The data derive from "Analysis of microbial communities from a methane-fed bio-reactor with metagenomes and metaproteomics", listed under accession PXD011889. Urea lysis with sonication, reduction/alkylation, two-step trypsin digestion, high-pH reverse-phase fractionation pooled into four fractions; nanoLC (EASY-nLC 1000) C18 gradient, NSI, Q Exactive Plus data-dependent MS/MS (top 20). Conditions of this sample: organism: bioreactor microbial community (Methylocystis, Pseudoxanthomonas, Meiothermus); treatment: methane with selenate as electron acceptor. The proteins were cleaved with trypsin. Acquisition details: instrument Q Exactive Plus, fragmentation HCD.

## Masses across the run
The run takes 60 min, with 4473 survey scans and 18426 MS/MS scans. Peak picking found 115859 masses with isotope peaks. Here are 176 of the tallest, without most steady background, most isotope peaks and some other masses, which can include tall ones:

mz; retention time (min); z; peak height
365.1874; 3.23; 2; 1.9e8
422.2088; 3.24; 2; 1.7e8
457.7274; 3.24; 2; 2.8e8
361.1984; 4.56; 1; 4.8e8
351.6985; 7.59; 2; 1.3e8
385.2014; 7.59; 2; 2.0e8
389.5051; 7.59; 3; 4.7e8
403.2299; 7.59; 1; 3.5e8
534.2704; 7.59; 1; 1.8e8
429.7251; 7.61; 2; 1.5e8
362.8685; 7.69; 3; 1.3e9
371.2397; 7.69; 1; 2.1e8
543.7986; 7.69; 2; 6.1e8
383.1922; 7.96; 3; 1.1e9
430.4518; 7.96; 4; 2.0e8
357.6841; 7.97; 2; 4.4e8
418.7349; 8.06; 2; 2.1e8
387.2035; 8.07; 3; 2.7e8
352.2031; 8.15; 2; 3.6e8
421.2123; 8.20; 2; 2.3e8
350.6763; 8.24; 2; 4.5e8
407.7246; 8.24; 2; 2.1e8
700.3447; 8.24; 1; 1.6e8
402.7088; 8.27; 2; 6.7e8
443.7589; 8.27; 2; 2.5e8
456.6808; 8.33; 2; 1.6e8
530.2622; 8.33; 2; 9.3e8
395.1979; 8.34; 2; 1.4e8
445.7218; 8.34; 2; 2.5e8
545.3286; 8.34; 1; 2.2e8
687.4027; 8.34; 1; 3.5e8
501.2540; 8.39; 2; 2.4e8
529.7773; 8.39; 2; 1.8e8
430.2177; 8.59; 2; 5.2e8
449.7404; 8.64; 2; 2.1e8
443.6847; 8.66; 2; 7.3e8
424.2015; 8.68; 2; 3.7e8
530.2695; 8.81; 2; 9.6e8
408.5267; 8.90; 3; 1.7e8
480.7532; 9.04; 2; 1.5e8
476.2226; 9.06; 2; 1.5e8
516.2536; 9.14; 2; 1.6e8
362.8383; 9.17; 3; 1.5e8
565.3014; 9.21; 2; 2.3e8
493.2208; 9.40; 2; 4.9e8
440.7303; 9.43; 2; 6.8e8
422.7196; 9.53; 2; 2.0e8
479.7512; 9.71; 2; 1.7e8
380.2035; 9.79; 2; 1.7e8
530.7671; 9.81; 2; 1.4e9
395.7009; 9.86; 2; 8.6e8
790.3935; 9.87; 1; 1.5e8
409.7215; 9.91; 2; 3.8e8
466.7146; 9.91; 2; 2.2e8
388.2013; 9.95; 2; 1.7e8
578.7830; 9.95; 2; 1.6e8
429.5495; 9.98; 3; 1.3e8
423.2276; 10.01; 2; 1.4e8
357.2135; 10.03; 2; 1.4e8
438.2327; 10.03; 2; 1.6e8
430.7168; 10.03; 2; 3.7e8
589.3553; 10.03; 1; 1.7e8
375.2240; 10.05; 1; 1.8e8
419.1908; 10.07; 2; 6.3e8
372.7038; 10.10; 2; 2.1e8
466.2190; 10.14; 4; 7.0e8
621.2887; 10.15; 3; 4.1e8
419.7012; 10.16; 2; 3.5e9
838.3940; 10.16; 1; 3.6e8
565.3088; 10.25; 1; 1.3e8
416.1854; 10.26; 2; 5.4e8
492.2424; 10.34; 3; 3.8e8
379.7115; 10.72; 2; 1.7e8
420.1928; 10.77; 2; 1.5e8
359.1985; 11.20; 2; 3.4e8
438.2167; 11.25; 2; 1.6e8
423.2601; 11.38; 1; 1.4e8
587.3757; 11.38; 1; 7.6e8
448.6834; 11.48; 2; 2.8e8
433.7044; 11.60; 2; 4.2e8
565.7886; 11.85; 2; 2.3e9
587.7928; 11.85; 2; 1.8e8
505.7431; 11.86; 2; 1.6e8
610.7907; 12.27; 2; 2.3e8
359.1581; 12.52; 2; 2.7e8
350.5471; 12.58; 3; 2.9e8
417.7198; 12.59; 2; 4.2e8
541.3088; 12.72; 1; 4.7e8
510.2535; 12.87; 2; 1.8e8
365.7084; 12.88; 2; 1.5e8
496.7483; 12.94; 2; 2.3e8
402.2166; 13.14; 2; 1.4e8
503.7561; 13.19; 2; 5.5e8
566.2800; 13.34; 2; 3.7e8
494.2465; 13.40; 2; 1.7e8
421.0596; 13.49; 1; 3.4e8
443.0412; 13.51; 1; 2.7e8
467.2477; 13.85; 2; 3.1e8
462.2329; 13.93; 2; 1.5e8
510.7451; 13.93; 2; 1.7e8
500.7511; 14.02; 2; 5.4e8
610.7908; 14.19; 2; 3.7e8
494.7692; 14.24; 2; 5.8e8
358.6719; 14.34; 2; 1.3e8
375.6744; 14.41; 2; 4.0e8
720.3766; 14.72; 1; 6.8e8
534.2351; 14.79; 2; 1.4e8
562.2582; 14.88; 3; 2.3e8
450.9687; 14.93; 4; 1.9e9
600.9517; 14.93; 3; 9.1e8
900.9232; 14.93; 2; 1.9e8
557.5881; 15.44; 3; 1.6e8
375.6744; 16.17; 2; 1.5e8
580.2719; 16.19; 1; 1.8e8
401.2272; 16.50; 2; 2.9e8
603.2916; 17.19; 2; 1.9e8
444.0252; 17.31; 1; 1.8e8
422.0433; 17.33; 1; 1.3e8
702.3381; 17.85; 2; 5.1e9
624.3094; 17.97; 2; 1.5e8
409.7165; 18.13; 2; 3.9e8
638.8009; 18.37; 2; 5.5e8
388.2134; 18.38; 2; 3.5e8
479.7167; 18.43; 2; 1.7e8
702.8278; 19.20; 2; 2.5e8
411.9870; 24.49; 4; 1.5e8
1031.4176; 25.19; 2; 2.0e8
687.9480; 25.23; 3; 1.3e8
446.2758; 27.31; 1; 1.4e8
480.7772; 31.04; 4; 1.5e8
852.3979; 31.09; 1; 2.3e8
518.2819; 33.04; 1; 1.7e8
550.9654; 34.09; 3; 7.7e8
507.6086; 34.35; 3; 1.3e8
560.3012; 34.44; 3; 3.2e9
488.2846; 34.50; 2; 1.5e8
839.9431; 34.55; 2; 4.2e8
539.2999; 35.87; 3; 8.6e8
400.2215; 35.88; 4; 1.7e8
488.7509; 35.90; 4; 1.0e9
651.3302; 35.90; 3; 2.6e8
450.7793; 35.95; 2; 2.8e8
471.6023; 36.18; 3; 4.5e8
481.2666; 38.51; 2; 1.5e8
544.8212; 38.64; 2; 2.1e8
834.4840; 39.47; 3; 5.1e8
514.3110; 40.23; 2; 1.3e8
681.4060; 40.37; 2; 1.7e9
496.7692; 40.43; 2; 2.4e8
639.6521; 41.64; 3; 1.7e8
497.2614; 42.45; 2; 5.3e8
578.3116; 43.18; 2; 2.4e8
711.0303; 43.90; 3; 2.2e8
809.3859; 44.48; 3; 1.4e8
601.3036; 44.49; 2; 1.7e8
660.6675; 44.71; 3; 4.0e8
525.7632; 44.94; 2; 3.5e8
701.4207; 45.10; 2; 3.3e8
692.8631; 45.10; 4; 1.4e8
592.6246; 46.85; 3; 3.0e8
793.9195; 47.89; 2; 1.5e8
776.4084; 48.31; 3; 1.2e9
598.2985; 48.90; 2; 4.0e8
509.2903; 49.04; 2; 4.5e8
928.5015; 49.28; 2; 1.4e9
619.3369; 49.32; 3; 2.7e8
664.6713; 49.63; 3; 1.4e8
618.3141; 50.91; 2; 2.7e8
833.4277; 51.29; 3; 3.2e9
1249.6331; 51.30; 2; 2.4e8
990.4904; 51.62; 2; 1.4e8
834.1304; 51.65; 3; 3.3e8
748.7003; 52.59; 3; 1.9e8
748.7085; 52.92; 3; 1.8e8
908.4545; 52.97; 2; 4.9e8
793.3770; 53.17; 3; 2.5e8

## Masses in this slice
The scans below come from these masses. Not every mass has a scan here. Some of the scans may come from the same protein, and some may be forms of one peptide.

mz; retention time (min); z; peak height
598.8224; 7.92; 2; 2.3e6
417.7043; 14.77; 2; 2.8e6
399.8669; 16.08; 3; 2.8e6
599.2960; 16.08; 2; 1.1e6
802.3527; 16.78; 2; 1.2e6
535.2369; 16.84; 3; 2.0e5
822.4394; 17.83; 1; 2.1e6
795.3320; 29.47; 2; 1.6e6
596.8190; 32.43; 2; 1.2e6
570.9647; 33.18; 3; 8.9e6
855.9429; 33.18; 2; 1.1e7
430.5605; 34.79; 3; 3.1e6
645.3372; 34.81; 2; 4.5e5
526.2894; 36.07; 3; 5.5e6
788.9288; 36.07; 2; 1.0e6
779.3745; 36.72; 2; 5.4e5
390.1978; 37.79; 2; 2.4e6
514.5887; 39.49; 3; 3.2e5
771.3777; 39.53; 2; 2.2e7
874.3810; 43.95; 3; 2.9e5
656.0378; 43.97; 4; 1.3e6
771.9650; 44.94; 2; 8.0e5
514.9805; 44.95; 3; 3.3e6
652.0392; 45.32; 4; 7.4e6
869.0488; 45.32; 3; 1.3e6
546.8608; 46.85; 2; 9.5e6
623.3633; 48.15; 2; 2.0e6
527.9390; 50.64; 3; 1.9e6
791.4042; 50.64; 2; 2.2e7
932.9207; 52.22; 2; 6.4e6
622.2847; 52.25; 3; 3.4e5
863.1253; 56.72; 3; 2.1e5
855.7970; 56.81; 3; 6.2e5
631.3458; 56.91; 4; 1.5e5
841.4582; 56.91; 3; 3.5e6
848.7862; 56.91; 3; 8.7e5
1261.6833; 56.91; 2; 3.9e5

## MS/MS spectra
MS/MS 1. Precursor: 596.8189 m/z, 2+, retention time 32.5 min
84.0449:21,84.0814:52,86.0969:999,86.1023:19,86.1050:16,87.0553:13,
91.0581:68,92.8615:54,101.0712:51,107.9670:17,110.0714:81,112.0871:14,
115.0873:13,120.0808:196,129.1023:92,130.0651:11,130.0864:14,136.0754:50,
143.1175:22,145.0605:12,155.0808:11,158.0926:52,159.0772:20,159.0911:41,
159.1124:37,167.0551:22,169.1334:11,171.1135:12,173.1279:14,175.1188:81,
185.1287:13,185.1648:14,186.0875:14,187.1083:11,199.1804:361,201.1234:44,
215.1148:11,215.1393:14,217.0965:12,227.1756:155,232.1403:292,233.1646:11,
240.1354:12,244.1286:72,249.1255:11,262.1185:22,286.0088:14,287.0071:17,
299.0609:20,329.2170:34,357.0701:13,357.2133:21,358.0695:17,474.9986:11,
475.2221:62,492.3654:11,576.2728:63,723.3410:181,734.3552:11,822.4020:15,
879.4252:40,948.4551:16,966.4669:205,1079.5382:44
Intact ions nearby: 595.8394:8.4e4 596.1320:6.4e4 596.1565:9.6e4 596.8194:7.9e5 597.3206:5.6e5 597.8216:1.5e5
Candidate: ILSGVFTGADGR (confidence 99%)
Labelled peaks:
- L/I immonium, 86.0969
- a2, 199.1804
- y2, 232.1403
- y10, 966.4669
- F immonium, 120.0808
- y7, 723.3410
- b2, 227.1756
- y1, 175.1188
- int SGV, 244.1286
- y6, 576.2728
- y5, 475.2221
- y1-NH3, 158.0926
- int LS, 201.1234
- y11, 1079.5382
- y9, 879.4252
- int LSGV, 357.2133
- int TG, 159.0772
- y10-H2O, 948.4551
- y8, 822.4020
- int LS-CO, 173.1279
- R-NH3 immonium, 112.0871
- int SG, 145.0605
- y2-NH3, 215.1148
- int FT, 249.1255

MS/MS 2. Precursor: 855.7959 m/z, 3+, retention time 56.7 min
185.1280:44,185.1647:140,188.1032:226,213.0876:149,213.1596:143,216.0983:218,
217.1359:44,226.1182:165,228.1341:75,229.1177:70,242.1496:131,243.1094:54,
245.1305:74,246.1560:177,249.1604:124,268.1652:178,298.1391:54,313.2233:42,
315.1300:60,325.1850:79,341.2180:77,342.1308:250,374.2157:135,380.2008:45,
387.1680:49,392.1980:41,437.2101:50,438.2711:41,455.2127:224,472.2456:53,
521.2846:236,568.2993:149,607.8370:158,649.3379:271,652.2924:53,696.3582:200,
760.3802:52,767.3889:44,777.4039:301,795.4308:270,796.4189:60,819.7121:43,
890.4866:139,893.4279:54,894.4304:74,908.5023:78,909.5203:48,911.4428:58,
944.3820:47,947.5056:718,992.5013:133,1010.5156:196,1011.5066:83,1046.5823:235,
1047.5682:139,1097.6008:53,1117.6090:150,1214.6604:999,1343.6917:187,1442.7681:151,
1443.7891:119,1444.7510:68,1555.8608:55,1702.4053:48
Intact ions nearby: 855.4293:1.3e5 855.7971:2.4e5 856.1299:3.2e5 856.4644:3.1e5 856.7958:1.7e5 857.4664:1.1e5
Candidate: NTPDELLQVIVEPAVGLQQFQAR (confidence 99%)
Labelled peaks:
- y11, 1214.6604
- y8, 947.5056
- y6, 777.4039
- y5, 649.3379
- int PDE, 342.1308
- y4, 521.2846
- y9, 1046.5823
- a2, 188.1032
- int PDEL, 455.2127
- b2, 216.0983
- int PDELLQ, 696.3582
- b9, 1010.5156
- y12, 1343.6917
- int PAV, 268.1652
- y2, 246.1560
- y11++, 607.8370
- y13, 1442.7681
- y10, 1117.6090
- int PD, 213.0876
- int PDELL, 568.2993
- int VI, 213.1596
- int VI-CO, 185.1647
- y7, 890.4866
- y3, 374.2157
- b9-H2O, 992.5013
- int LQ, 242.1496
- int PAVG, 325.1850
- int LQV, 341.2180
- int QV, 228.1341
- b8-NH3, 894.4304
- int VE, 229.1177
- b8, 911.4428
- y14, 1555.8608
- int EPA, 298.1391
- b8-H2O, 893.4279
- b6-H2O, 652.2924
- y6-NH3, 760.3802
- int PAVGL, 438.2711

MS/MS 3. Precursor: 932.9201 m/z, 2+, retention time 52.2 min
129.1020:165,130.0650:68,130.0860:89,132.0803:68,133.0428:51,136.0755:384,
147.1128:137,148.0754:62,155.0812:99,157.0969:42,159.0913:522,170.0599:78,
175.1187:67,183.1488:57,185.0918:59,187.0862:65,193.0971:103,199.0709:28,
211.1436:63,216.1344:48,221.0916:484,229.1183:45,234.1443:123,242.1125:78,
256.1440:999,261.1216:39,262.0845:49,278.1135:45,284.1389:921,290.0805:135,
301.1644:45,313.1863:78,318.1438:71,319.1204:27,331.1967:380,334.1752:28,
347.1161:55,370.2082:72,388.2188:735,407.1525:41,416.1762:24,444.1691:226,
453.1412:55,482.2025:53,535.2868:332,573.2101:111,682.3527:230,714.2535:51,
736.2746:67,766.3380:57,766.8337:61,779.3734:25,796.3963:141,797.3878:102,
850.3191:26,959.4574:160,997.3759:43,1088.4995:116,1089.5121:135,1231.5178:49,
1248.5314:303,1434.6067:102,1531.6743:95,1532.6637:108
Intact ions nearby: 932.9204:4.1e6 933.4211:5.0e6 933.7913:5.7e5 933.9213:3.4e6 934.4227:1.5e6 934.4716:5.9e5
Candidate: YGIPWC[Carbamidomethyl]EYNFFGPSK (confidence 99%)
Labelled peaks:
- int PW-CO, 256.1440
- int PW, 284.1389
- y4, 388.2188
- W immonium, 159.0913
- b2, 221.0916
- Y immonium, 136.0755
- y3, 331.1967
- y5, 535.2868
- y10, 1248.5314
- y6, 682.3527
- int PWC[Carbamidomethyl], 444.1691
- y1-H2O, 129.1020
- y8, 959.4574
- y7, 796.3963
- y1, 147.1128
- y9 13C, 1089.5121
- int C[Carbamidomethyl]E, 290.0805
- y2, 234.1443
- y9, 1088.4995
- int PWC[Carbamidomethyl]E, 573.2101
- a2, 193.0971
- y11, 1434.6067
- int GP, 155.0812
- y12, 1531.6743
- y1-NH3, 130.0860
- y3-H2O, 313.1863
- int GPS, 242.1125
- y4-H2O, 370.2082
- int PWC[Carbamidomethyl]EY, 736.2746
- int IP, 211.1436
- y12++ 13C, 766.8337
- int PS, 185.0918
- y12++, 766.3380
- int IP-CO, 183.1488
- int WC[Carbamidomethyl], 347.1161
- int C[Carbamidomethyl]EY, 453.1412
- C(cam) immonium, 133.0428
- y10-NH3, 1231.5178
- int C[Carbamidomethyl]E-CO, 262.0845
- y2-H2O, 216.1344
- int YN, 278.1135
- int PS-CO, 157.0969
- int EYN, 407.1525
- b3, 334.1752
- int WC[Carbamidomethyl]-CO, 319.1204
- int PWC[Carbamidomethyl]EYN, 850.3191
- y7-NH3, 779.3734

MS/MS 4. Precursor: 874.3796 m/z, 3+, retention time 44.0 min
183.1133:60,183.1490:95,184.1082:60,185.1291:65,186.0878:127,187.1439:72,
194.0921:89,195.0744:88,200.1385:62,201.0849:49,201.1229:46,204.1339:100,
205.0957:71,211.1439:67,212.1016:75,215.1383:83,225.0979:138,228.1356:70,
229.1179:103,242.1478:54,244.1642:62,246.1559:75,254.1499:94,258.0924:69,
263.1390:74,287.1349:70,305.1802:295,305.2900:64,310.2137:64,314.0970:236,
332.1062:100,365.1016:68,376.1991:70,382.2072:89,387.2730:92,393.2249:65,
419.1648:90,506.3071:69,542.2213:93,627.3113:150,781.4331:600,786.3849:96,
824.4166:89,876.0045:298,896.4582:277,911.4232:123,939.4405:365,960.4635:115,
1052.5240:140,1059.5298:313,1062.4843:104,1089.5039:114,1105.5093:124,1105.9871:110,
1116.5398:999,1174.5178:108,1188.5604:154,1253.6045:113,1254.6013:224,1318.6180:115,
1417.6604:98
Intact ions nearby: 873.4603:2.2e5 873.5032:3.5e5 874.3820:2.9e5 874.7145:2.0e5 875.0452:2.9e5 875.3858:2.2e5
Candidate: QM[Oxidation]HSWDYSGPYHGYDGFAIFAR (confidence 90%)
Labelled peaks:
- y10, 1116.5398
- y7, 781.4331
- y9, 1059.5298
- y8, 896.4582
- y11++, 627.3113
- y11, 1253.6045
- y2, 246.1559
- b2-CH4SO, 212.1016
- y3-NH3, 376.1991
- b2-H2O, 258.0924
- y4, 506.3071
- y3, 393.2249

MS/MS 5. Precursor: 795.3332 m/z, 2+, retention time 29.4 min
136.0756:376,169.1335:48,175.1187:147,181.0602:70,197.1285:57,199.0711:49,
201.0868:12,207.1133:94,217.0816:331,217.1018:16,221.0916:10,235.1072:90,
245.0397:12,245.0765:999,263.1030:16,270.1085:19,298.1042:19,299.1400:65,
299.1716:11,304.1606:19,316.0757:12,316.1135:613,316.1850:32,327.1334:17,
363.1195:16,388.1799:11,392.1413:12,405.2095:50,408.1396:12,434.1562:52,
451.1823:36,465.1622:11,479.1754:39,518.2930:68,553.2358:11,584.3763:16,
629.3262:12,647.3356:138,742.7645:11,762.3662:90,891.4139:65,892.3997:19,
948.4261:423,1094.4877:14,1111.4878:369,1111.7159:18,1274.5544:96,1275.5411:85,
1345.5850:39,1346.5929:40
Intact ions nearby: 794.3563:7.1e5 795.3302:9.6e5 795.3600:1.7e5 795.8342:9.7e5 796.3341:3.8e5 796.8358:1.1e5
Candidate: DEAYYDEGELTER (confidence 98%)
Labelled peaks:
- b2, 245.0765
- b3, 316.1135
- y8, 948.4261
- Y immonium, 136.0756
- y9, 1111.4878
- a2, 217.0816
- y1, 175.1187
- y5, 647.3356
- y10, 1274.5544
- int AY-CO, 207.1133
- int AY, 235.1072
- y4, 518.2930
- int YY-CO, 299.1400
- y3, 405.2095
- y11 13C, 1346.5929
- y11, 1345.5850
- b4, 479.1754
- a4, 451.1823
- b3-H2O, 298.1042
- y2, 304.1606
- int YY, 327.1334
- int YDE, 408.1396
- int EA, 201.0868
- y5-H2O, 629.3262
- y3-NH3, 388.1799
- int YDEG, 465.1622

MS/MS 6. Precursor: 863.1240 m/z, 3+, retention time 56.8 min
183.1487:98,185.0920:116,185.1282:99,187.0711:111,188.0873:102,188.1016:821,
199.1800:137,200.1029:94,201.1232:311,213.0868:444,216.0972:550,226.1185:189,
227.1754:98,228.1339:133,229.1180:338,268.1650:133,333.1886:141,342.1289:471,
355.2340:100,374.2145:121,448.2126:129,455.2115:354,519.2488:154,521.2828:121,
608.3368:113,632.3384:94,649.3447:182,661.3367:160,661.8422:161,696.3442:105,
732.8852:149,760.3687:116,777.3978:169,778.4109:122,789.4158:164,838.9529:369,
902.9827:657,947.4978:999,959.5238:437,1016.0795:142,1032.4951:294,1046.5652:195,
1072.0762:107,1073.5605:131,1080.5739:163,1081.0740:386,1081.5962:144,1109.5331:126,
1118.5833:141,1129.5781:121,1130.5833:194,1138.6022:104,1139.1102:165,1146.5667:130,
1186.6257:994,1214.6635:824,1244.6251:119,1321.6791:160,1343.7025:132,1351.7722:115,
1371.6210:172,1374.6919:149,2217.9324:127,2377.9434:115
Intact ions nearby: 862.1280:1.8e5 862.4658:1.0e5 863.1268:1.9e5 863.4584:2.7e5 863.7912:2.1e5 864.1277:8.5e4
Candidate: not identified

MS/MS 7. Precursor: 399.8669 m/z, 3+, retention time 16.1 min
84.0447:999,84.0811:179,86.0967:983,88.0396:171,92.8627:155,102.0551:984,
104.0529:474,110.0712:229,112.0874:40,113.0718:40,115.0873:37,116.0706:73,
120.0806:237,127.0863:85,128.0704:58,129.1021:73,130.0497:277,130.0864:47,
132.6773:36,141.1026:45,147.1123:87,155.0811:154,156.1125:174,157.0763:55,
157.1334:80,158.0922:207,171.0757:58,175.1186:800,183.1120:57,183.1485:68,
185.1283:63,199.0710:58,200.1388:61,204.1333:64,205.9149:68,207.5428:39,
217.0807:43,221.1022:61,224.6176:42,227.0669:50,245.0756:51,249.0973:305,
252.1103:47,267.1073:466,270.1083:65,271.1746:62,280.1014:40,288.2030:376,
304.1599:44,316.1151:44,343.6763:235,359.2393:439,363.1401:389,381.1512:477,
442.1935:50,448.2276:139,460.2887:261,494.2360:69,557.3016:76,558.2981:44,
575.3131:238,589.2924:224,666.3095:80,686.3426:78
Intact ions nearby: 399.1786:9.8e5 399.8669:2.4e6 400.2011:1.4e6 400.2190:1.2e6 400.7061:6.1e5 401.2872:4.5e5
Candidate: EHNIEDTALR (confidence 99%)
Labelled peaks:
- E-H2O immonium, 84.0447
- a1, 102.0551
- L/I immonium, 86.0967
- y1, 175.1186
- b3, 381.1512
- b2, 267.1073
- y3, 359.2393
- b3-H2O, 363.1401
- y2, 288.2030
- b2-H2O, 249.0973
- y4, 460.2887
- y5, 575.3131
- y6-H2O++, 343.6763
- H immonium, 110.0712
- y1-NH3, 158.0922
- D immonium, 88.0396
- int AL-CO, 157.1334
- y6-H2O, 686.3426
- y5-H2O, 557.3016
- b4, 494.2360
- int AL, 185.1283
- y2-NH3, 271.1746
- int DT-H2O, 199.0710
- int ED, 245.0756
- int ED-H2O, 227.0669
- int HN, 252.1103
- int DT, 217.0807
- R-NH3 immonium, 112.0874

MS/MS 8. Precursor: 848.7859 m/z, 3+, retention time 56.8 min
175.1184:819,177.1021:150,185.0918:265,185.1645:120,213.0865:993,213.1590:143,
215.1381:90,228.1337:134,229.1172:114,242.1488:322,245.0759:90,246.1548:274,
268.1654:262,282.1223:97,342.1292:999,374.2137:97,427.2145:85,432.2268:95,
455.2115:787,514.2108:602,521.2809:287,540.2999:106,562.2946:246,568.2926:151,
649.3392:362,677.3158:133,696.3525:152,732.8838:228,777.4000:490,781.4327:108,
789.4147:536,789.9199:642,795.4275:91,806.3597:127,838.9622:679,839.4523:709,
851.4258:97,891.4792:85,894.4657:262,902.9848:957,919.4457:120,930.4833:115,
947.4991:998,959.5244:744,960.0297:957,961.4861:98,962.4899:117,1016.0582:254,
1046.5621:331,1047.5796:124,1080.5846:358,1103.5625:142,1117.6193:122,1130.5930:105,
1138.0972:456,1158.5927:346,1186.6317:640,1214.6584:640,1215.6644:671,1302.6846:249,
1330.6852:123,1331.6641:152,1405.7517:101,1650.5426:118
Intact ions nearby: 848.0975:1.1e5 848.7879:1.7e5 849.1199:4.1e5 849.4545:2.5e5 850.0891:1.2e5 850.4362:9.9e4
Candidate: TAPDELLQVIVEPAVGLQQFQAR with a sodium ion in place of a proton (+21.982 Da); the site is not settled (confidence 90%)
Labelled peaks:
- int PDE, 342.1292
- y8, 947.4991
- int PD, 213.0865
- y16++, 902.9848
- y17++ 13C, 960.0297
- y1, 175.1184
- int PDEL, 455.2115
- y17++, 959.5244
- y15++, 838.9622
- y11 13C, 1215.6644
- y14++ 13C, 789.9199
- y21++, 1186.6317
- y11, 1214.6584
- b5, 514.2108
- y14++, 789.4147
- y6, 777.4000
- y20++, 1138.0972
- y5, 649.3392
- b10, 1080.5846
- y9, 1046.5621
- a3, 242.1488
- y4, 521.2809
- y2, 246.1548
- int PD-CO, 185.0918
- y16-NH3++, 894.4657
- int PAV, 268.1654
- y18++, 1016.0582
- a12, 1302.6846
- y13++, 732.8838
- int PDELLQ, 696.3525
- int PDELL, 568.2926
- int VI, 213.1590
- int QV, 228.1337
- b12, 1330.6852
- y10, 1117.6193
- int VI-CO, 185.1645
- y8-NH3, 930.4833
- y3, 374.2137
- b8-NH3, 851.4258
- int DE, 245.0759

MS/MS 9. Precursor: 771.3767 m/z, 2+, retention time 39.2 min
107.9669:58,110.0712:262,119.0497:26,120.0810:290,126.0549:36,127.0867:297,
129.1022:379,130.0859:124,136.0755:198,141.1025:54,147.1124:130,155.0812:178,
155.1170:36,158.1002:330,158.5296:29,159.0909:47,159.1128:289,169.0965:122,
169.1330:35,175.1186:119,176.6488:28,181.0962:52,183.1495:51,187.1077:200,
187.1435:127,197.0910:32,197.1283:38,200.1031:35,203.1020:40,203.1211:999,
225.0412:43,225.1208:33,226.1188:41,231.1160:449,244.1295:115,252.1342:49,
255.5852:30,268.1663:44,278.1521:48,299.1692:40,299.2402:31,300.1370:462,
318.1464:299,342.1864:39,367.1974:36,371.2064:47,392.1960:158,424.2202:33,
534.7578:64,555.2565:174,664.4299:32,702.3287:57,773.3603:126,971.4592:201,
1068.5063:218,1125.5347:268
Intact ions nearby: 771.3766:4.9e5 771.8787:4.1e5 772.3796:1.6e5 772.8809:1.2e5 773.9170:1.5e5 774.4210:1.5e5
Candidate: MVSVGPPTAFYGGMK (confidence 99%)
Labelled peaks:
- a2, 203.1211
- b3-H2O, 300.1370
- b2, 231.1160
- y1-H2O, 129.1022
- b3, 318.1464
- int GP-CO, 127.0867
- F immonium, 120.0810
- int VS-CO, 159.1128
- y11, 1125.5347
- y10, 1068.5063
- y9, 971.4592
- int VS, 187.1077
- Y immonium, 136.0755
- int GP, 155.0812
- y5, 555.2565
- y4, 392.1960
- y1, 147.1124
- y7, 773.3603
- y1-NH3, 130.0859
- int VS-H2O, 169.0965
- int SVG, 244.1295
- y10++, 534.7578
- y6, 702.3287
- int GPP, 252.1342
- y2, 278.1521
- int SVG-H2O, 226.1188
- int PPTA, 367.1974

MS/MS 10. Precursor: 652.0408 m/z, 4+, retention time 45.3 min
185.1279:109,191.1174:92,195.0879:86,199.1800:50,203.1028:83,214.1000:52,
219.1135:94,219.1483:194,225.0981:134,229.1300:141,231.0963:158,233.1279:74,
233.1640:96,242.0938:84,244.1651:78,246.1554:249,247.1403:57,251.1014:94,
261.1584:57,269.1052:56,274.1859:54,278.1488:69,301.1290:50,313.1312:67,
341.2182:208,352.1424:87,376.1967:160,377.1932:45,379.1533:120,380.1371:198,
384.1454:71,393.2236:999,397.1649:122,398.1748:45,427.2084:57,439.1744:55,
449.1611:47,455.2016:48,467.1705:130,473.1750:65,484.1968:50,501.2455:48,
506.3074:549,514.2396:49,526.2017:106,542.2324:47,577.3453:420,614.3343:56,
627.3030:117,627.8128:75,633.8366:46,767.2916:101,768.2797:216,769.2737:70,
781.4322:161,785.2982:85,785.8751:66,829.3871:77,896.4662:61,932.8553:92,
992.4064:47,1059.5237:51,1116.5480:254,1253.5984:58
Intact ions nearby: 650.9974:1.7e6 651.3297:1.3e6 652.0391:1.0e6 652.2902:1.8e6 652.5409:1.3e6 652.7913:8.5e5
Relative to scan 4, this peptide measures about 15.98 Da lighter. The peaks in common include scan 4's y3, y4, y7, y8, y9, y10, y11 and y11++.
Candidate: QMHSWDYSGPYHGYDGFAIFAR (confidence 99%)
Labelled peaks:
- y3, 393.2236
- y4, 506.3074
- y5, 577.3453
- y10, 1116.5480
- y2, 246.1554
- b6-NH3, 768.2797
- b3-NH3, 380.1371
- y7, 781.4322
- y3-NH3, 376.1967
- y2-NH3, 229.1300
- int HS, 225.0981
- b4-NH3, 467.1705
- b3, 397.1649
- b3-H2O, 379.1533
- y11++, 627.3030
- int AI, 185.1279
- int HSWD, 526.2017
- b6-H2O, 767.2916
- int IF-CO, 233.1640
- int YS, 251.1014
- int FA, 219.1135
- int FA-CO, 191.1174
- b16-NH3++, 932.8553
- int HG, 195.0879
- b6, 785.2982
- b2-H2O, 242.0938
- y15++, 829.3871
- b6-H2O++, 384.1454
- y14++, 785.8751
- int HGYD, 473.1750
- y8, 896.4662
- y11, 1253.5984
- int IF, 261.1584
- int MH, 269.1052
- y9, 1059.5237
- b4, 484.1968
- int YH, 301.1290
- int GPYH, 455.2016

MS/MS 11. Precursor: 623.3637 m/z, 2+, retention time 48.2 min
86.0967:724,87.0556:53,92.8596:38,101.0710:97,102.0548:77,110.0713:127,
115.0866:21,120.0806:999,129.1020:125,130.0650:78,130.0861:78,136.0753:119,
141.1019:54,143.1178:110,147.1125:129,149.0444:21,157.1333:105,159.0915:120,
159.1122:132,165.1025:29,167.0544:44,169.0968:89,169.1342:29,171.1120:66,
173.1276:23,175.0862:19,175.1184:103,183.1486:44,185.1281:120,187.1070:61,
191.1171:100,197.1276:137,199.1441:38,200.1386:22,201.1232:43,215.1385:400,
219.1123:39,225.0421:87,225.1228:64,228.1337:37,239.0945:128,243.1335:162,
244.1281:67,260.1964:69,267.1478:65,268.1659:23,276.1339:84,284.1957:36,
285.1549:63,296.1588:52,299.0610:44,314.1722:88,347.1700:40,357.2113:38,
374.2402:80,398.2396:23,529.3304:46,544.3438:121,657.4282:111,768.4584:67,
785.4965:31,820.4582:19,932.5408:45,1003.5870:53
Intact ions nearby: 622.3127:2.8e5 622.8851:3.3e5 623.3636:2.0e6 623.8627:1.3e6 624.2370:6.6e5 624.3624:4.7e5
Candidate: ELAFQLGLNLK (confidence 50%) or ELAFQLGLNIK (confidence 50%)
Labelled peaks, assuming the first:
- F immonium, 120.0806
- L/I immonium, 86.0967
- a2, 215.1385
- b2, 243.1335
- y1, 147.1125
- y1-H2O, 129.1020
- y5, 544.3438
- int LA, 185.1281
- y6, 657.4282
- int LG-CO, 143.1178
- int LA-CO, 157.1333
- int AF-CO, 191.1171
- Q immonium, 101.0710
- b3, 314.1722
- int FQ, 276.1339
- y3, 374.2402
- y1-NH3, 130.0861
- a1, 102.0548
- y2, 260.1964
- y7-NH3, 768.4584
- int LG, 171.1120
- b2-H2O, 225.1228
- int GLN, 285.1549
- y9, 1003.5870
- N immonium, 87.0556
- b3-H2O, 296.1588
- int AFQ, 347.1700
- int AF, 219.1123
- y3-NH3, 357.2113
- int LN, 228.1337
- int LGL, 284.1957
- y7, 785.4965
- int LGLN, 398.2396
- int LN-CO, 200.1386

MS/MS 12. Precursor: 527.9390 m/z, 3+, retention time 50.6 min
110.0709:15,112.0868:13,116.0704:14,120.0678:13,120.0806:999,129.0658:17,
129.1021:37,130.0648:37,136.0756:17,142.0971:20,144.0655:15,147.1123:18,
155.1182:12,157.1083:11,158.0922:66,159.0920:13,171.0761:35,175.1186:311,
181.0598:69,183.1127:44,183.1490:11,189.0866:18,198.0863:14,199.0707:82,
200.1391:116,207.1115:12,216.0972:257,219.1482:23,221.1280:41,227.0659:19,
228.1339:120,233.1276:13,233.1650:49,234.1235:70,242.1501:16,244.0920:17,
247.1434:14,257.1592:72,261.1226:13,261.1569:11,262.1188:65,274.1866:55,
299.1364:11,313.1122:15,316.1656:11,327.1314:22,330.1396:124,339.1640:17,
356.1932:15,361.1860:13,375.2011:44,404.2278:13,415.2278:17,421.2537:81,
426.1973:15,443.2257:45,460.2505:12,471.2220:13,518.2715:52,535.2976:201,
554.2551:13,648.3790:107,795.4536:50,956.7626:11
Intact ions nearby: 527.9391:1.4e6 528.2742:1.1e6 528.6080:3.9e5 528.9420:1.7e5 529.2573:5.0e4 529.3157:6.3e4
Candidate: SQNLQDTFLNFVR (confidence 99%)
Labelled peaks:
- F immonium, 120.0806
- y1, 175.1186
- b2, 216.0972
- y4, 535.2976
- b3, 330.1396
- int NL, 228.1339
- int NL-CO, 200.1391
- y5, 648.3790
- b2-NH3, 199.0707
- y3, 421.2537
- y2-NH3, 257.1592
- int NF-CO, 234.1235
- y1-NH3, 158.0922
- int NF, 262.1188
- y2, 274.1866
- y4-NH3, 518.2715
- y6, 795.4536
- int FL-CO, 233.1650
- b4, 443.2257
- int FLN, 375.2011
- int FV-CO, 219.1482
- int QD, 244.0920
- a4, 415.2278
- int LQ, 242.1501
- b4-NH3, 426.1973
- b3-NH3, 313.1122
- int QNL, 356.1932
- b2-H2O, 198.0863
- int FV, 247.1434
- int NFV, 361.1860
- int NLQD, 471.2220
- R-NH3 immonium, 112.0868
- y3-NH3, 404.2278
- b5-NH3, 554.2551
- int FL, 261.1569
- y1-H2O, 157.1083

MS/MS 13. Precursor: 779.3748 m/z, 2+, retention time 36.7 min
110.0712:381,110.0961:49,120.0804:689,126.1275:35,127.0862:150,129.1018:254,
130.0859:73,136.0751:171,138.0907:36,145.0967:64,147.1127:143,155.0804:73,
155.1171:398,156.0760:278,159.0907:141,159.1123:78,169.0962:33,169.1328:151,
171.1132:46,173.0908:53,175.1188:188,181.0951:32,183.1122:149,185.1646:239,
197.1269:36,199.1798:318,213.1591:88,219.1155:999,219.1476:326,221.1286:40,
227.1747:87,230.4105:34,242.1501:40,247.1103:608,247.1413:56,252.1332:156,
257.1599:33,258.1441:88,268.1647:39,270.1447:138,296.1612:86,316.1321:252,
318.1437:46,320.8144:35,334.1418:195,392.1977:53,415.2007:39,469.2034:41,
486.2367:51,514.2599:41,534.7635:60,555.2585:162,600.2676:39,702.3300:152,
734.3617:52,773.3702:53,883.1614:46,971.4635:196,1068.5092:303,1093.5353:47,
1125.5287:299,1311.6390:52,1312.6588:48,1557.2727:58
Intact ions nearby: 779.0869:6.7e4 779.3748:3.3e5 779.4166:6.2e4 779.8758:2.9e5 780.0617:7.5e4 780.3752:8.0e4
Relative to scan 9, the neutral mass is about 16.00 Da heavier. Shared peaks include scan 9's y4, y5, y6, y7, y9, y10, y10++ and y11. Moved by the same mass: scan 9's b2 to 247.1103, b3 to 334.1418.
Candidate: M[Oxidation]VSVGPPTAFYGGMK (confidence 99%)
Labelled peaks:
- a2, 219.1155
- F immonium, 120.0804
- b2, 247.1103
- y10, 1068.5092
- y11, 1125.5287
- y1-H2O, 129.1018
- b3-H2O, 316.1321
- y9, 971.4635
- b3, 334.1418
- Y immonium, 136.0751
- y5, 555.2585
- int GPP, 252.1332
- y6, 702.3300
- int GP-CO, 127.0862
- b2-CH4SO, 183.1122
- y1, 147.1127
- b3-CH4SO, 270.1447
- int PPT, 296.1612
- y1-NH3, 130.0859
- int GP, 155.0804
- int TA-CO, 145.0967
- y10++, 534.7635
- y4, 392.1977
- y7, 773.3702
- int TA, 173.0908
- y13, 1311.6390
- y9++, 486.2367
- y3-NH3, 318.1437
- b4-H2O, 415.2007

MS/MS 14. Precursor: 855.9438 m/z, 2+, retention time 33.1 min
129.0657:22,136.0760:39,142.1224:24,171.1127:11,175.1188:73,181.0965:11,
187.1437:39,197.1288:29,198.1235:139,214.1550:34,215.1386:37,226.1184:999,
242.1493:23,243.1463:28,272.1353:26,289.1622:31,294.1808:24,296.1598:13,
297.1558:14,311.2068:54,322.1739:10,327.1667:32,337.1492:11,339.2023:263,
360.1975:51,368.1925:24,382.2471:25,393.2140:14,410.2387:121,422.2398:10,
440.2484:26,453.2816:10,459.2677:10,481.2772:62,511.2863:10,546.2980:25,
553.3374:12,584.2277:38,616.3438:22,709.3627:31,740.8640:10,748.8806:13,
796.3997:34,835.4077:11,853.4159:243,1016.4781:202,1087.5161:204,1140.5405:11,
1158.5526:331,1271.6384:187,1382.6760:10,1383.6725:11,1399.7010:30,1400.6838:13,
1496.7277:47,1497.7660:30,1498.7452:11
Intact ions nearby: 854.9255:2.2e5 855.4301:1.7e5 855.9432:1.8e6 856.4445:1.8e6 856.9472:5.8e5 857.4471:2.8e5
Candidate: LTPQISAFGSYSVANR (confidence 95%)
Labelled peaks:
- y11, 1158.5526
- int PQI, 339.2023
- y8, 853.4159
- y12, 1271.6384
- y1, 175.1188
- y3, 360.1975
- a2, 187.1437
- Y immonium, 136.0760
- b2, 215.1386
- y7, 796.3997
- int TPQ, 327.1667
- y2, 289.1622
- y6, 709.3627
- y13, 1399.7010
- b2-H2O, 197.1288
- b4, 440.2484
- y2-NH3, 272.1353
- y5, 546.2980
- b3-H2O, 294.1808
- y14++, 748.8806
- b5, 553.3374
- y13-NH3 13C, 1383.6725
- y8-H2O, 835.4077
- y11-H2O, 1140.5405
- b4-H2O, 422.2398
- y4, 459.2677
- y13-NH3, 1382.6760

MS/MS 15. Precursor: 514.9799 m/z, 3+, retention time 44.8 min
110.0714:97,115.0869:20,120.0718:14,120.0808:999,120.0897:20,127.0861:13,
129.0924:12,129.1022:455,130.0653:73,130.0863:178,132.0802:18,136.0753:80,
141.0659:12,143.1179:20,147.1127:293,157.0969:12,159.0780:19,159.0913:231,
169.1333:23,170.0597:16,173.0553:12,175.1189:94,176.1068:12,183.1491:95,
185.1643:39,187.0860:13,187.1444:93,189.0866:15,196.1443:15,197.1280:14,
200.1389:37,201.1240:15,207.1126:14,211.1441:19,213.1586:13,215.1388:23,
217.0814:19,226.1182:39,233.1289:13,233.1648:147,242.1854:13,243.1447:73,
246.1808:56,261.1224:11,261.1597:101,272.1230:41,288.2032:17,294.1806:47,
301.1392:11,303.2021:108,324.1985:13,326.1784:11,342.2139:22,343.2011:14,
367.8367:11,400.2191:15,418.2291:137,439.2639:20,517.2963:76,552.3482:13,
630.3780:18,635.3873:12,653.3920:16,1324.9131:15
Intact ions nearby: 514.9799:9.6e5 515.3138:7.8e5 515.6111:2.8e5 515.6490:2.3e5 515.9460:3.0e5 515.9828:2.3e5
Candidate: NKVPLTIFLVN[Deamidated]GVK (confidence 99%)
Labelled peaks:
- F immonium, 120.0808
- y1-H2O, 129.1022
- y1, 147.1127
- y1-NH3, 130.0863
- int IF-CO, 233.1648
- y4, 418.2291
- y3, 303.2021
- int IF, 261.1597
- int PL-CO, 183.1491
- int LT-CO, 187.1444
- y5, 517.2963
- b2, 243.1447
- y2, 246.1808
- int VN[Deamidated]G, 272.1230
- b2-NH3, 226.1182
- int LV-CO, 185.1643
- int LT, 215.1388
- int VP-CO, 169.1333
- b3, 342.2139
- b4, 439.2639
- int PL, 211.1441
- y6, 630.3780
- b6, 653.3920
- y4-H2O, 400.2191
- int VP, 197.1280
- b5, 552.3482
- int LV, 213.1586
- b3-H2O, 324.1985
- b6-H2O, 635.3873
- int GV, 157.0969
- int N[Deamidated]G, 173.0553

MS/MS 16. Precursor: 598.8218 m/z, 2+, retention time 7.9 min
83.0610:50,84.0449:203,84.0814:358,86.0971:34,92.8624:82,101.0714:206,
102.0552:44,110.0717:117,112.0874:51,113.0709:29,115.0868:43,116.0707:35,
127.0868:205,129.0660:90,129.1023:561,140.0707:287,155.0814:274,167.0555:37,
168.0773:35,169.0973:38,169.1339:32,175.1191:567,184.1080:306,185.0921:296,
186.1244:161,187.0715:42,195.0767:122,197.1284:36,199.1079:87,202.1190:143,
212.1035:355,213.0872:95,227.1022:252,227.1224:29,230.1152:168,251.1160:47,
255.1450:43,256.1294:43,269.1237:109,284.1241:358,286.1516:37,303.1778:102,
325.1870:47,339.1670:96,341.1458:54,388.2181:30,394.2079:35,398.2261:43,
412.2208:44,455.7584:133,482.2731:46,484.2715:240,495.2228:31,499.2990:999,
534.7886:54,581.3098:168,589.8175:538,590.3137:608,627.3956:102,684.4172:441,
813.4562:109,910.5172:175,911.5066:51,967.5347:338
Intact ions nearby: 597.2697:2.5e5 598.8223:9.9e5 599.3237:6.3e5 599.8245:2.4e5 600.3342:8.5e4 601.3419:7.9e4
Candidate: QTGPEGKPVQR (confidence 99%)
Labelled peaks:
- y4, 499.2990
- parent-NH3++, 590.3137
- y1, 175.1191
- parent-H2O++, 589.8175
- y6, 684.4172
- K-NH3 immonium, 84.0814
- int GPE, 284.1241
- b2-H2O, 212.1035
- y9, 967.5347
- int GP, 155.0814
- int PE, 227.1022
- y9++, 484.2715
- a1, 101.0714
- int GP-CO, 127.0868
- E-H2O immonium, 84.0449
- y8, 910.5172
- b2, 230.1152
- int GK, 186.1244
- a2, 202.1190
- y8++, 455.7584
- y7, 813.4562
- b3-H2O, 269.1237
- y2, 303.1778
- y5, 627.3956
- b2-NH3, 213.0872
- int PE-CO, 199.1079
- y10++, 534.7886
- int GPEG, 341.1458
- R-NH3 immonium, 112.0874
- int PVQ, 325.1870
- y4-NH3, 482.2731
- int PEGK, 412.2208
- E immonium, 102.0552
- y7-H2O++, 398.2261
- int TGP, 256.1294
- int EG, 187.0715
- y2-NH3, 286.1516
- int PV, 197.1284
- int PV-CO, 169.1339
- b5-H2O, 495.2228

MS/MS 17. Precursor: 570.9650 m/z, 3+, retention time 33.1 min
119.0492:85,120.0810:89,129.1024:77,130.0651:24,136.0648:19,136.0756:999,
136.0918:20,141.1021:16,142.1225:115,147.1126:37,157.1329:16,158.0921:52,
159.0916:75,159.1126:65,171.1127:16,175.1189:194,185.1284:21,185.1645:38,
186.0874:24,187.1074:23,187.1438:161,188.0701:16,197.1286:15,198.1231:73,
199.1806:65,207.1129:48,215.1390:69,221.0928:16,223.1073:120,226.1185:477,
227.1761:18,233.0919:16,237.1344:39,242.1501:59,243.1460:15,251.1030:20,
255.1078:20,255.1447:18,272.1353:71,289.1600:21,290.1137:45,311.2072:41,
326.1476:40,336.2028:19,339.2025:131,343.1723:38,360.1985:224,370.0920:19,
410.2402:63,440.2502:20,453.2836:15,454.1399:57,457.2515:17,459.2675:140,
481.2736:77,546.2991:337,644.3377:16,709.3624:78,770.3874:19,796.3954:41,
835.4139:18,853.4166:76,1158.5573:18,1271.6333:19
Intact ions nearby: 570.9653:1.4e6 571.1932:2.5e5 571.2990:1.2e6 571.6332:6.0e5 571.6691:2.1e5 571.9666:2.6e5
Same neutral mass as scan 14, in a different charge state and at about the same time. The peaks in common include scan 14's y3, y4, y5, y6, y7, y8, y11 and y12.
Candidate: LTPQISAFGSYSVANR (confidence 99%)
Labelled peaks:
- Y immonium, 136.0756
- int PQ, 226.1185
- y5, 546.2991
- y3, 360.1985
- y1, 175.1189
- a2, 187.1438
- y4, 459.2675
- int PQI, 339.2025
- int SY-CO, 223.1073
- F immonium, 120.0810
- y6, 709.3624
- y8, 853.4166
- int PQ-CO, 198.1231
- y2-NH3, 272.1353
- b2, 215.1390
- int SV-CO, 159.1126
- int QI, 242.1501
- y1-NH3, 158.0921
- y7, 796.3954
- y3-NH3, 343.1723
- int AN, 186.0874
- int SV, 187.1074
- y2, 289.1600
- int SY, 251.1030
- b4, 440.2502
- y12, 1271.6333
- y11, 1158.5573
- int VA, 171.1127
- int PQISAF, 644.3377
- int SY-H2O, 233.0919
- b2-H2O, 197.1286

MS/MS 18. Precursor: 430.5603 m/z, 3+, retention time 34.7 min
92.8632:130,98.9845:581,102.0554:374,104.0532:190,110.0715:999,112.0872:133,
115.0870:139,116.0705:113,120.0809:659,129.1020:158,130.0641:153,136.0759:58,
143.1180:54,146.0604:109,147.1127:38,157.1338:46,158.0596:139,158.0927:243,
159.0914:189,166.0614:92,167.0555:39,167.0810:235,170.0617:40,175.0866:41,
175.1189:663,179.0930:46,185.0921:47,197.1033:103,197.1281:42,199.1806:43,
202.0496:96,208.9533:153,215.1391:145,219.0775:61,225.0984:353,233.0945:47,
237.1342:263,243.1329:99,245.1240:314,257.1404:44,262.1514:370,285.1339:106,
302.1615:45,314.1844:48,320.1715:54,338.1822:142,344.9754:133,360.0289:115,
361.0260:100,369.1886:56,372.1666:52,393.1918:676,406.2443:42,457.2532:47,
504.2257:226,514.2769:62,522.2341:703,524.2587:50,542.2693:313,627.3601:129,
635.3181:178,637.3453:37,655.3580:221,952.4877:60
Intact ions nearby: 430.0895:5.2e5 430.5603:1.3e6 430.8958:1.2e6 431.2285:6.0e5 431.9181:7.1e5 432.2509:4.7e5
Candidate: ISHFGLLEMSR (confidence 99%)
Labelled peaks:
- H immonium, 110.0715
- y4, 522.2341
- y3, 393.1918
- y1, 175.1189
- F immonium, 120.0809
- E immonium, 102.0554
- y2, 262.1514
- int SH, 225.0984
- y2-NH3, 245.1240
- b5, 542.2693
- y1-NH3, 158.0927
- y4-H2O, 504.2257
- b6, 655.3580
- M immonium, 104.0532
- y5, 635.3181
- int LE-CO, 215.1391
- b3, 338.1822
- R-NH3 immonium, 112.0872
- a6, 627.3601
- int HF, 285.1339
- int SH-CO, 197.1033
- int LE, 243.1329
- a5, 514.2769
- int MS, 219.0775
- y8, 952.4877
- b3-H2O, 320.1715
- int SHF, 372.1666
- b5-H2O, 524.2587
- int HF-CO, 257.1404
- b6-H2O, 637.3453

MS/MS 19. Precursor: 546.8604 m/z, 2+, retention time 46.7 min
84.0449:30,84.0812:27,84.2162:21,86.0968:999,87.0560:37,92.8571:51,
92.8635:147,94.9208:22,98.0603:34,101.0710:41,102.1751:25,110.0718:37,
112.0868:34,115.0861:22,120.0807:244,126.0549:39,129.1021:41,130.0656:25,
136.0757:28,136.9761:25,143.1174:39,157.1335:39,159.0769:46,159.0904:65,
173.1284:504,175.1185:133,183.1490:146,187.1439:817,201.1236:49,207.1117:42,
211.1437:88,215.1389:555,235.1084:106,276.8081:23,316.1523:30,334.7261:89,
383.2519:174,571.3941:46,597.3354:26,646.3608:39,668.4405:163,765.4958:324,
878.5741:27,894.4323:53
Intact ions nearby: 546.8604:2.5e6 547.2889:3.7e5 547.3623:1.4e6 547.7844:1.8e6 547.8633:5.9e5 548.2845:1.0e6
Candidate: TLLPPLVLAR (confidence 98%)
Labelled peaks:
- L/I immonium, 86.0968
- a2, 187.1439
- b2, 215.1389
- y7, 765.4958
- y7++, 383.2519
- y6, 668.4405
- int LP-CO, 183.1490
- y1, 175.1185
- y6++, 334.7261
- int LP, 211.1437
- y5, 571.3941
- R-NH3 immonium, 112.0868
- y8, 878.5741

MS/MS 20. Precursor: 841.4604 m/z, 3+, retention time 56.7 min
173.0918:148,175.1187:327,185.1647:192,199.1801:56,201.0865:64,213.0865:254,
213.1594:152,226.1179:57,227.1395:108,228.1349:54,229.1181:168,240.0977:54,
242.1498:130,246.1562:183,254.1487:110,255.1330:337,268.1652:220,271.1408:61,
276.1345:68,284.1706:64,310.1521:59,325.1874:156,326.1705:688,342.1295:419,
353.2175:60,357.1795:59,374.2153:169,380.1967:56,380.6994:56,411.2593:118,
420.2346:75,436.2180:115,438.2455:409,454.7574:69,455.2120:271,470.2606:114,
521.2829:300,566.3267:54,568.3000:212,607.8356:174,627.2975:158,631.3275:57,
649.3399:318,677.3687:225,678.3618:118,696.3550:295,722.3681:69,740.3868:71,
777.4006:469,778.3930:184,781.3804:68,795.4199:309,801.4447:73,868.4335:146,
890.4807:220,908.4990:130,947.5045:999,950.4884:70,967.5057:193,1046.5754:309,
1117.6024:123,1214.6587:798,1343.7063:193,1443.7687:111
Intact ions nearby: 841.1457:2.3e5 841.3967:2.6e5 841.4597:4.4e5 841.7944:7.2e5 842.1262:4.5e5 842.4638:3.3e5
Relative to scan 8, the neutral mass is about 21.98 Da lighter. Shared peaks include scan 8's y3, y4, y5, y6, y8, y9, y10 and y11.
Candidate: TAPDELLQVIVEPAVGLQQFQAR (confidence 99%)
Labelled peaks:
- y8, 947.5045
- y11, 1214.6587
- int VEP, 326.1705
- y6, 777.4006
- int PDE, 342.1295
- y1, 175.1187
- y5, 649.3399
- y9, 1046.5754
- y4, 521.2829
- int PDELLQ, 696.3550
- int PDEL, 455.2120
- int PD, 213.0865
- y7, 890.4807
- int PAV, 268.1652
- int PDELL, 568.3000
- y12, 1343.7063
- b9, 967.5057
- int VI-CO, 185.1647
- y2, 246.1562
- y11++, 607.8356
- y3, 374.2153
- int VE, 229.1181
- b6, 627.2975
- int PAVG, 325.1874
- int VI, 213.1594
- b2, 173.0918
- b8, 868.4335
- a3, 242.1498
- y10, 1117.6024
- b7, 740.3868
- b9-NH3, 950.4884
- b7-H2O, 722.3681
- int QF, 276.1345
- int PAVGLQ, 566.3267
- int QV, 228.1349

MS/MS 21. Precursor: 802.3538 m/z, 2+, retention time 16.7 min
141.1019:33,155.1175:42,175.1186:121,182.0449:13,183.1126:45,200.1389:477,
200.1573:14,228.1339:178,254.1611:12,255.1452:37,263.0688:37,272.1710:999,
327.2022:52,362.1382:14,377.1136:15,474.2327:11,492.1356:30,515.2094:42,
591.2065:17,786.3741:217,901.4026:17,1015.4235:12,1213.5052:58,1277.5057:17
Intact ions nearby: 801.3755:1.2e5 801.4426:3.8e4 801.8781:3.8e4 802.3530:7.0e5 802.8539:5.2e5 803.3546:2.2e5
Candidate: NIVDM[Oxidation]NDPSQSDPR (confidence 99%)
Labelled peaks:
- y2, 272.1710
- a2, 200.1389
- y7, 786.3741
- b2, 228.1339
- y1, 175.1186
- y11-CH4SO, 1213.5052
- b3, 327.2022
- int PSQSD, 515.2094
- y2-NH3, 255.1452
- int DM[Oxidation], 263.0688
- int DM[Oxidation]ND, 492.1356
- y11, 1277.5057
- y8, 901.4026
- int DM[Oxidation]N, 377.1136
- int VDM[Oxidation], 362.1382
- y2-H2O, 254.1611
- y4, 474.2327

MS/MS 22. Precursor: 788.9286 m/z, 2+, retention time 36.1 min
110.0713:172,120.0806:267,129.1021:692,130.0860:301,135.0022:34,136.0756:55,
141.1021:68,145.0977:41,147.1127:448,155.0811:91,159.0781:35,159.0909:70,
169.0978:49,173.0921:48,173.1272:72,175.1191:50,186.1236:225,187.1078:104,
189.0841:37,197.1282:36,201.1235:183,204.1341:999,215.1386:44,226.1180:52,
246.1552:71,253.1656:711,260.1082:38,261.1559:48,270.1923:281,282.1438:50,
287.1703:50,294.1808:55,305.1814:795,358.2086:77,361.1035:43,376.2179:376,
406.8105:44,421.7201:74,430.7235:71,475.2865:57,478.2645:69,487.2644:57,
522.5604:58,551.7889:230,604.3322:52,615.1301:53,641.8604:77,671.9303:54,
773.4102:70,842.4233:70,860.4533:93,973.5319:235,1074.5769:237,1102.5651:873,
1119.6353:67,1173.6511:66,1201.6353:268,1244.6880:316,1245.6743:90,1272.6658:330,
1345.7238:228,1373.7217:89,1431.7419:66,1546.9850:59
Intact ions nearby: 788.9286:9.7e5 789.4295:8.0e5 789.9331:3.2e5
Candidate: LRPGMFASVEIATGK (confidence 99%)
Labelled peaks:
- y2, 204.1341
- y3, 305.1814
- b2-NH3, 253.1656
- y1-H2O, 129.1021
- y1, 147.1127
- y4, 376.2179
- b12, 1272.6658
- y1-NH3, 130.0860
- b2, 270.1923
- b11, 1201.6353
- F immonium, 120.0806
- a13, 1345.7238
- y2-H2O, 186.1236
- y2-NH3, 187.1078
- int PG, 155.0811
- b13, 1373.7217
- y4-H2O, 358.2086
- b8-H2O++, 421.7201
- b8++, 430.7235
- b7, 773.4102
- y3-H2O, 287.1703
- int AT, 173.0921
- int AT-CO, 145.0977

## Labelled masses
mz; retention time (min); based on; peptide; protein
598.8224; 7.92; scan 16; QTGPEGKPVQR; sucC
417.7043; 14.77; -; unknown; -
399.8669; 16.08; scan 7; EHNIEDTALR; rne
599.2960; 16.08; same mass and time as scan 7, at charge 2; EHNIEDTALR; rne
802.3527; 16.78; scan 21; NIVDM[Oxidation]NDPSQSDPR; sucC
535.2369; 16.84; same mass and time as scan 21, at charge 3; NIVDM[Oxidation]NDPSQSDPR; sucC
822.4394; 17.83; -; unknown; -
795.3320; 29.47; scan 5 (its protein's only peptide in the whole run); DEAYYDEGELTER; metS (rests on one peptide)
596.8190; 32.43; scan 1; ILSGVFTGADGR; aroC
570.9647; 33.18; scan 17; LTPQISAFGSYSVANR; TonB-dependent receptor (A0A9W6GRV6)
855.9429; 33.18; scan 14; LTPQISAFGSYSVANR; TonB-dependent receptor (A0A9W6GRV6)
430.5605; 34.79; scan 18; ISHFGLLEMSR; rne
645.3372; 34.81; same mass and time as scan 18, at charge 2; ISHFGLLEMSR; rne
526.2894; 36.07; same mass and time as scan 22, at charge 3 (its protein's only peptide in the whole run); LRPGMFASVEIATGK; Efflux RND transporter periplasmic adaptor subunit (A0ABX6EIZ3) (rests on one peptide)
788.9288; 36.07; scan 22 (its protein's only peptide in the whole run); LRPGMFASVEIATGK; Efflux RND transporter periplasmic adaptor subunit (A0ABX6EIZ3) (rests on one peptide)
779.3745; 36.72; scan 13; M[Oxidation]VSVGPPTAFYGGMK; TonB-dependent receptor (A0A9W6GRV6)
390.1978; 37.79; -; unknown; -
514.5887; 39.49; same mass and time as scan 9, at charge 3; MVSVGPPTAFYGGMK; TonB-dependent receptor (A0A9W6GRV6)
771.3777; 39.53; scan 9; MVSVGPPTAFYGGMK; TonB-dependent receptor (A0A9W6GRV6)
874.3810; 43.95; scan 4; QM[Oxidation]HSWDYSGPYHGYDGFAIFAR; nifD
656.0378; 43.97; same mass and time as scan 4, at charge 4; QM[Oxidation]HSWDYSGPYHGYDGFAIFAR; nifD
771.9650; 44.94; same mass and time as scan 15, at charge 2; NKVPLTIFLVN[Deamidated]GVK; hfq
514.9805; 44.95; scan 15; NKVPLTIFLVN[Deamidated]GVK; hfq
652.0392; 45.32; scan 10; QMHSWDYSGPYHGYDGFAIFAR; nifD
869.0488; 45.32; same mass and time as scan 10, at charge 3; QMHSWDYSGPYHGYDGFAIFAR; nifD
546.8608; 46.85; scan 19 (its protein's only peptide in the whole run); TLLPPLVLAR; Protein-L-isoaspartate O-methyltransferase (A0A9W6GUM9) (rests on one peptide)
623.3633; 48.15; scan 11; ELAFQLGLNLK (I or L uncertain); sucC
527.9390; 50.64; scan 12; SQNLQDTFLNFVR; hfq
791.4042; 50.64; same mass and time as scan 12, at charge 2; SQNLQDTFLNFVR; hfq
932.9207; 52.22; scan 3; YGIPWC[Carbamidomethyl]EYNFFGPSK; nifD
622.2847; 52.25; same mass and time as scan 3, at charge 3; YGIPWC[Carbamidomethyl]EYNFFGPSK; nifD
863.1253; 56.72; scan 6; unknown; -
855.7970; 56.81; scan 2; NTPDELLQVIVEPAVGLQQFQAR; sucC
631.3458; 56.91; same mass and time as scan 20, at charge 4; TAPDELLQVIVEPAVGLQQFQAR; a variant or close relative of sucC
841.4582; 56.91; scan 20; TAPDELLQVIVEPAVGLQQFQAR; a variant or close relative of sucC
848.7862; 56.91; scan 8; TAPDELLQVIVEPAVGLQQFQAR + a sodium ion in place of a proton (+21.982 Da) (site open); a variant or close relative of sucC
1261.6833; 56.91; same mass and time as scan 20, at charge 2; TAPDELLQVIVEPAVGLQQFQAR; a variant or close relative of sucC

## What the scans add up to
- Scans 2, 8, 11, 16, 20 and 21: 5 peptides of Succinate--CoA ligase [ADP-forming] subunit beta (sucC, A0ABX6EIR5, Methylocystis rosea) or of its close relatives.
- Scans 3, 4 and 10: 2 peptides of Nitrogenase protein alpha chain (nifD, A0A9W6GVZ6, Methylocystis echinoides). These scans cover residues 297-311 and 447-468 of its 488 residues.
- Scans 7 and 18: 2 peptides of Ribonuclease E (rne, A0A9W6GXF8, Methylocystis echinoides). These scans cover residues 535-544 and 602-612 of its 997 residues.
- Scans 9, 13, 14 and 17: 2 peptides of TonB-dependent receptor (LMG27198_07800, A0A9W6GRV6, Methylocystis echinoides). These scans cover residues 531-546 and 799-813 of its 1162 residues.
- Scans 12 and 15: 2 peptides of RNA-binding protein Hfq (hfq, A0A9W6GUX6, Methylocystis echinoides). These scans cover residues 6-18 and 20-33 of its 87 residues.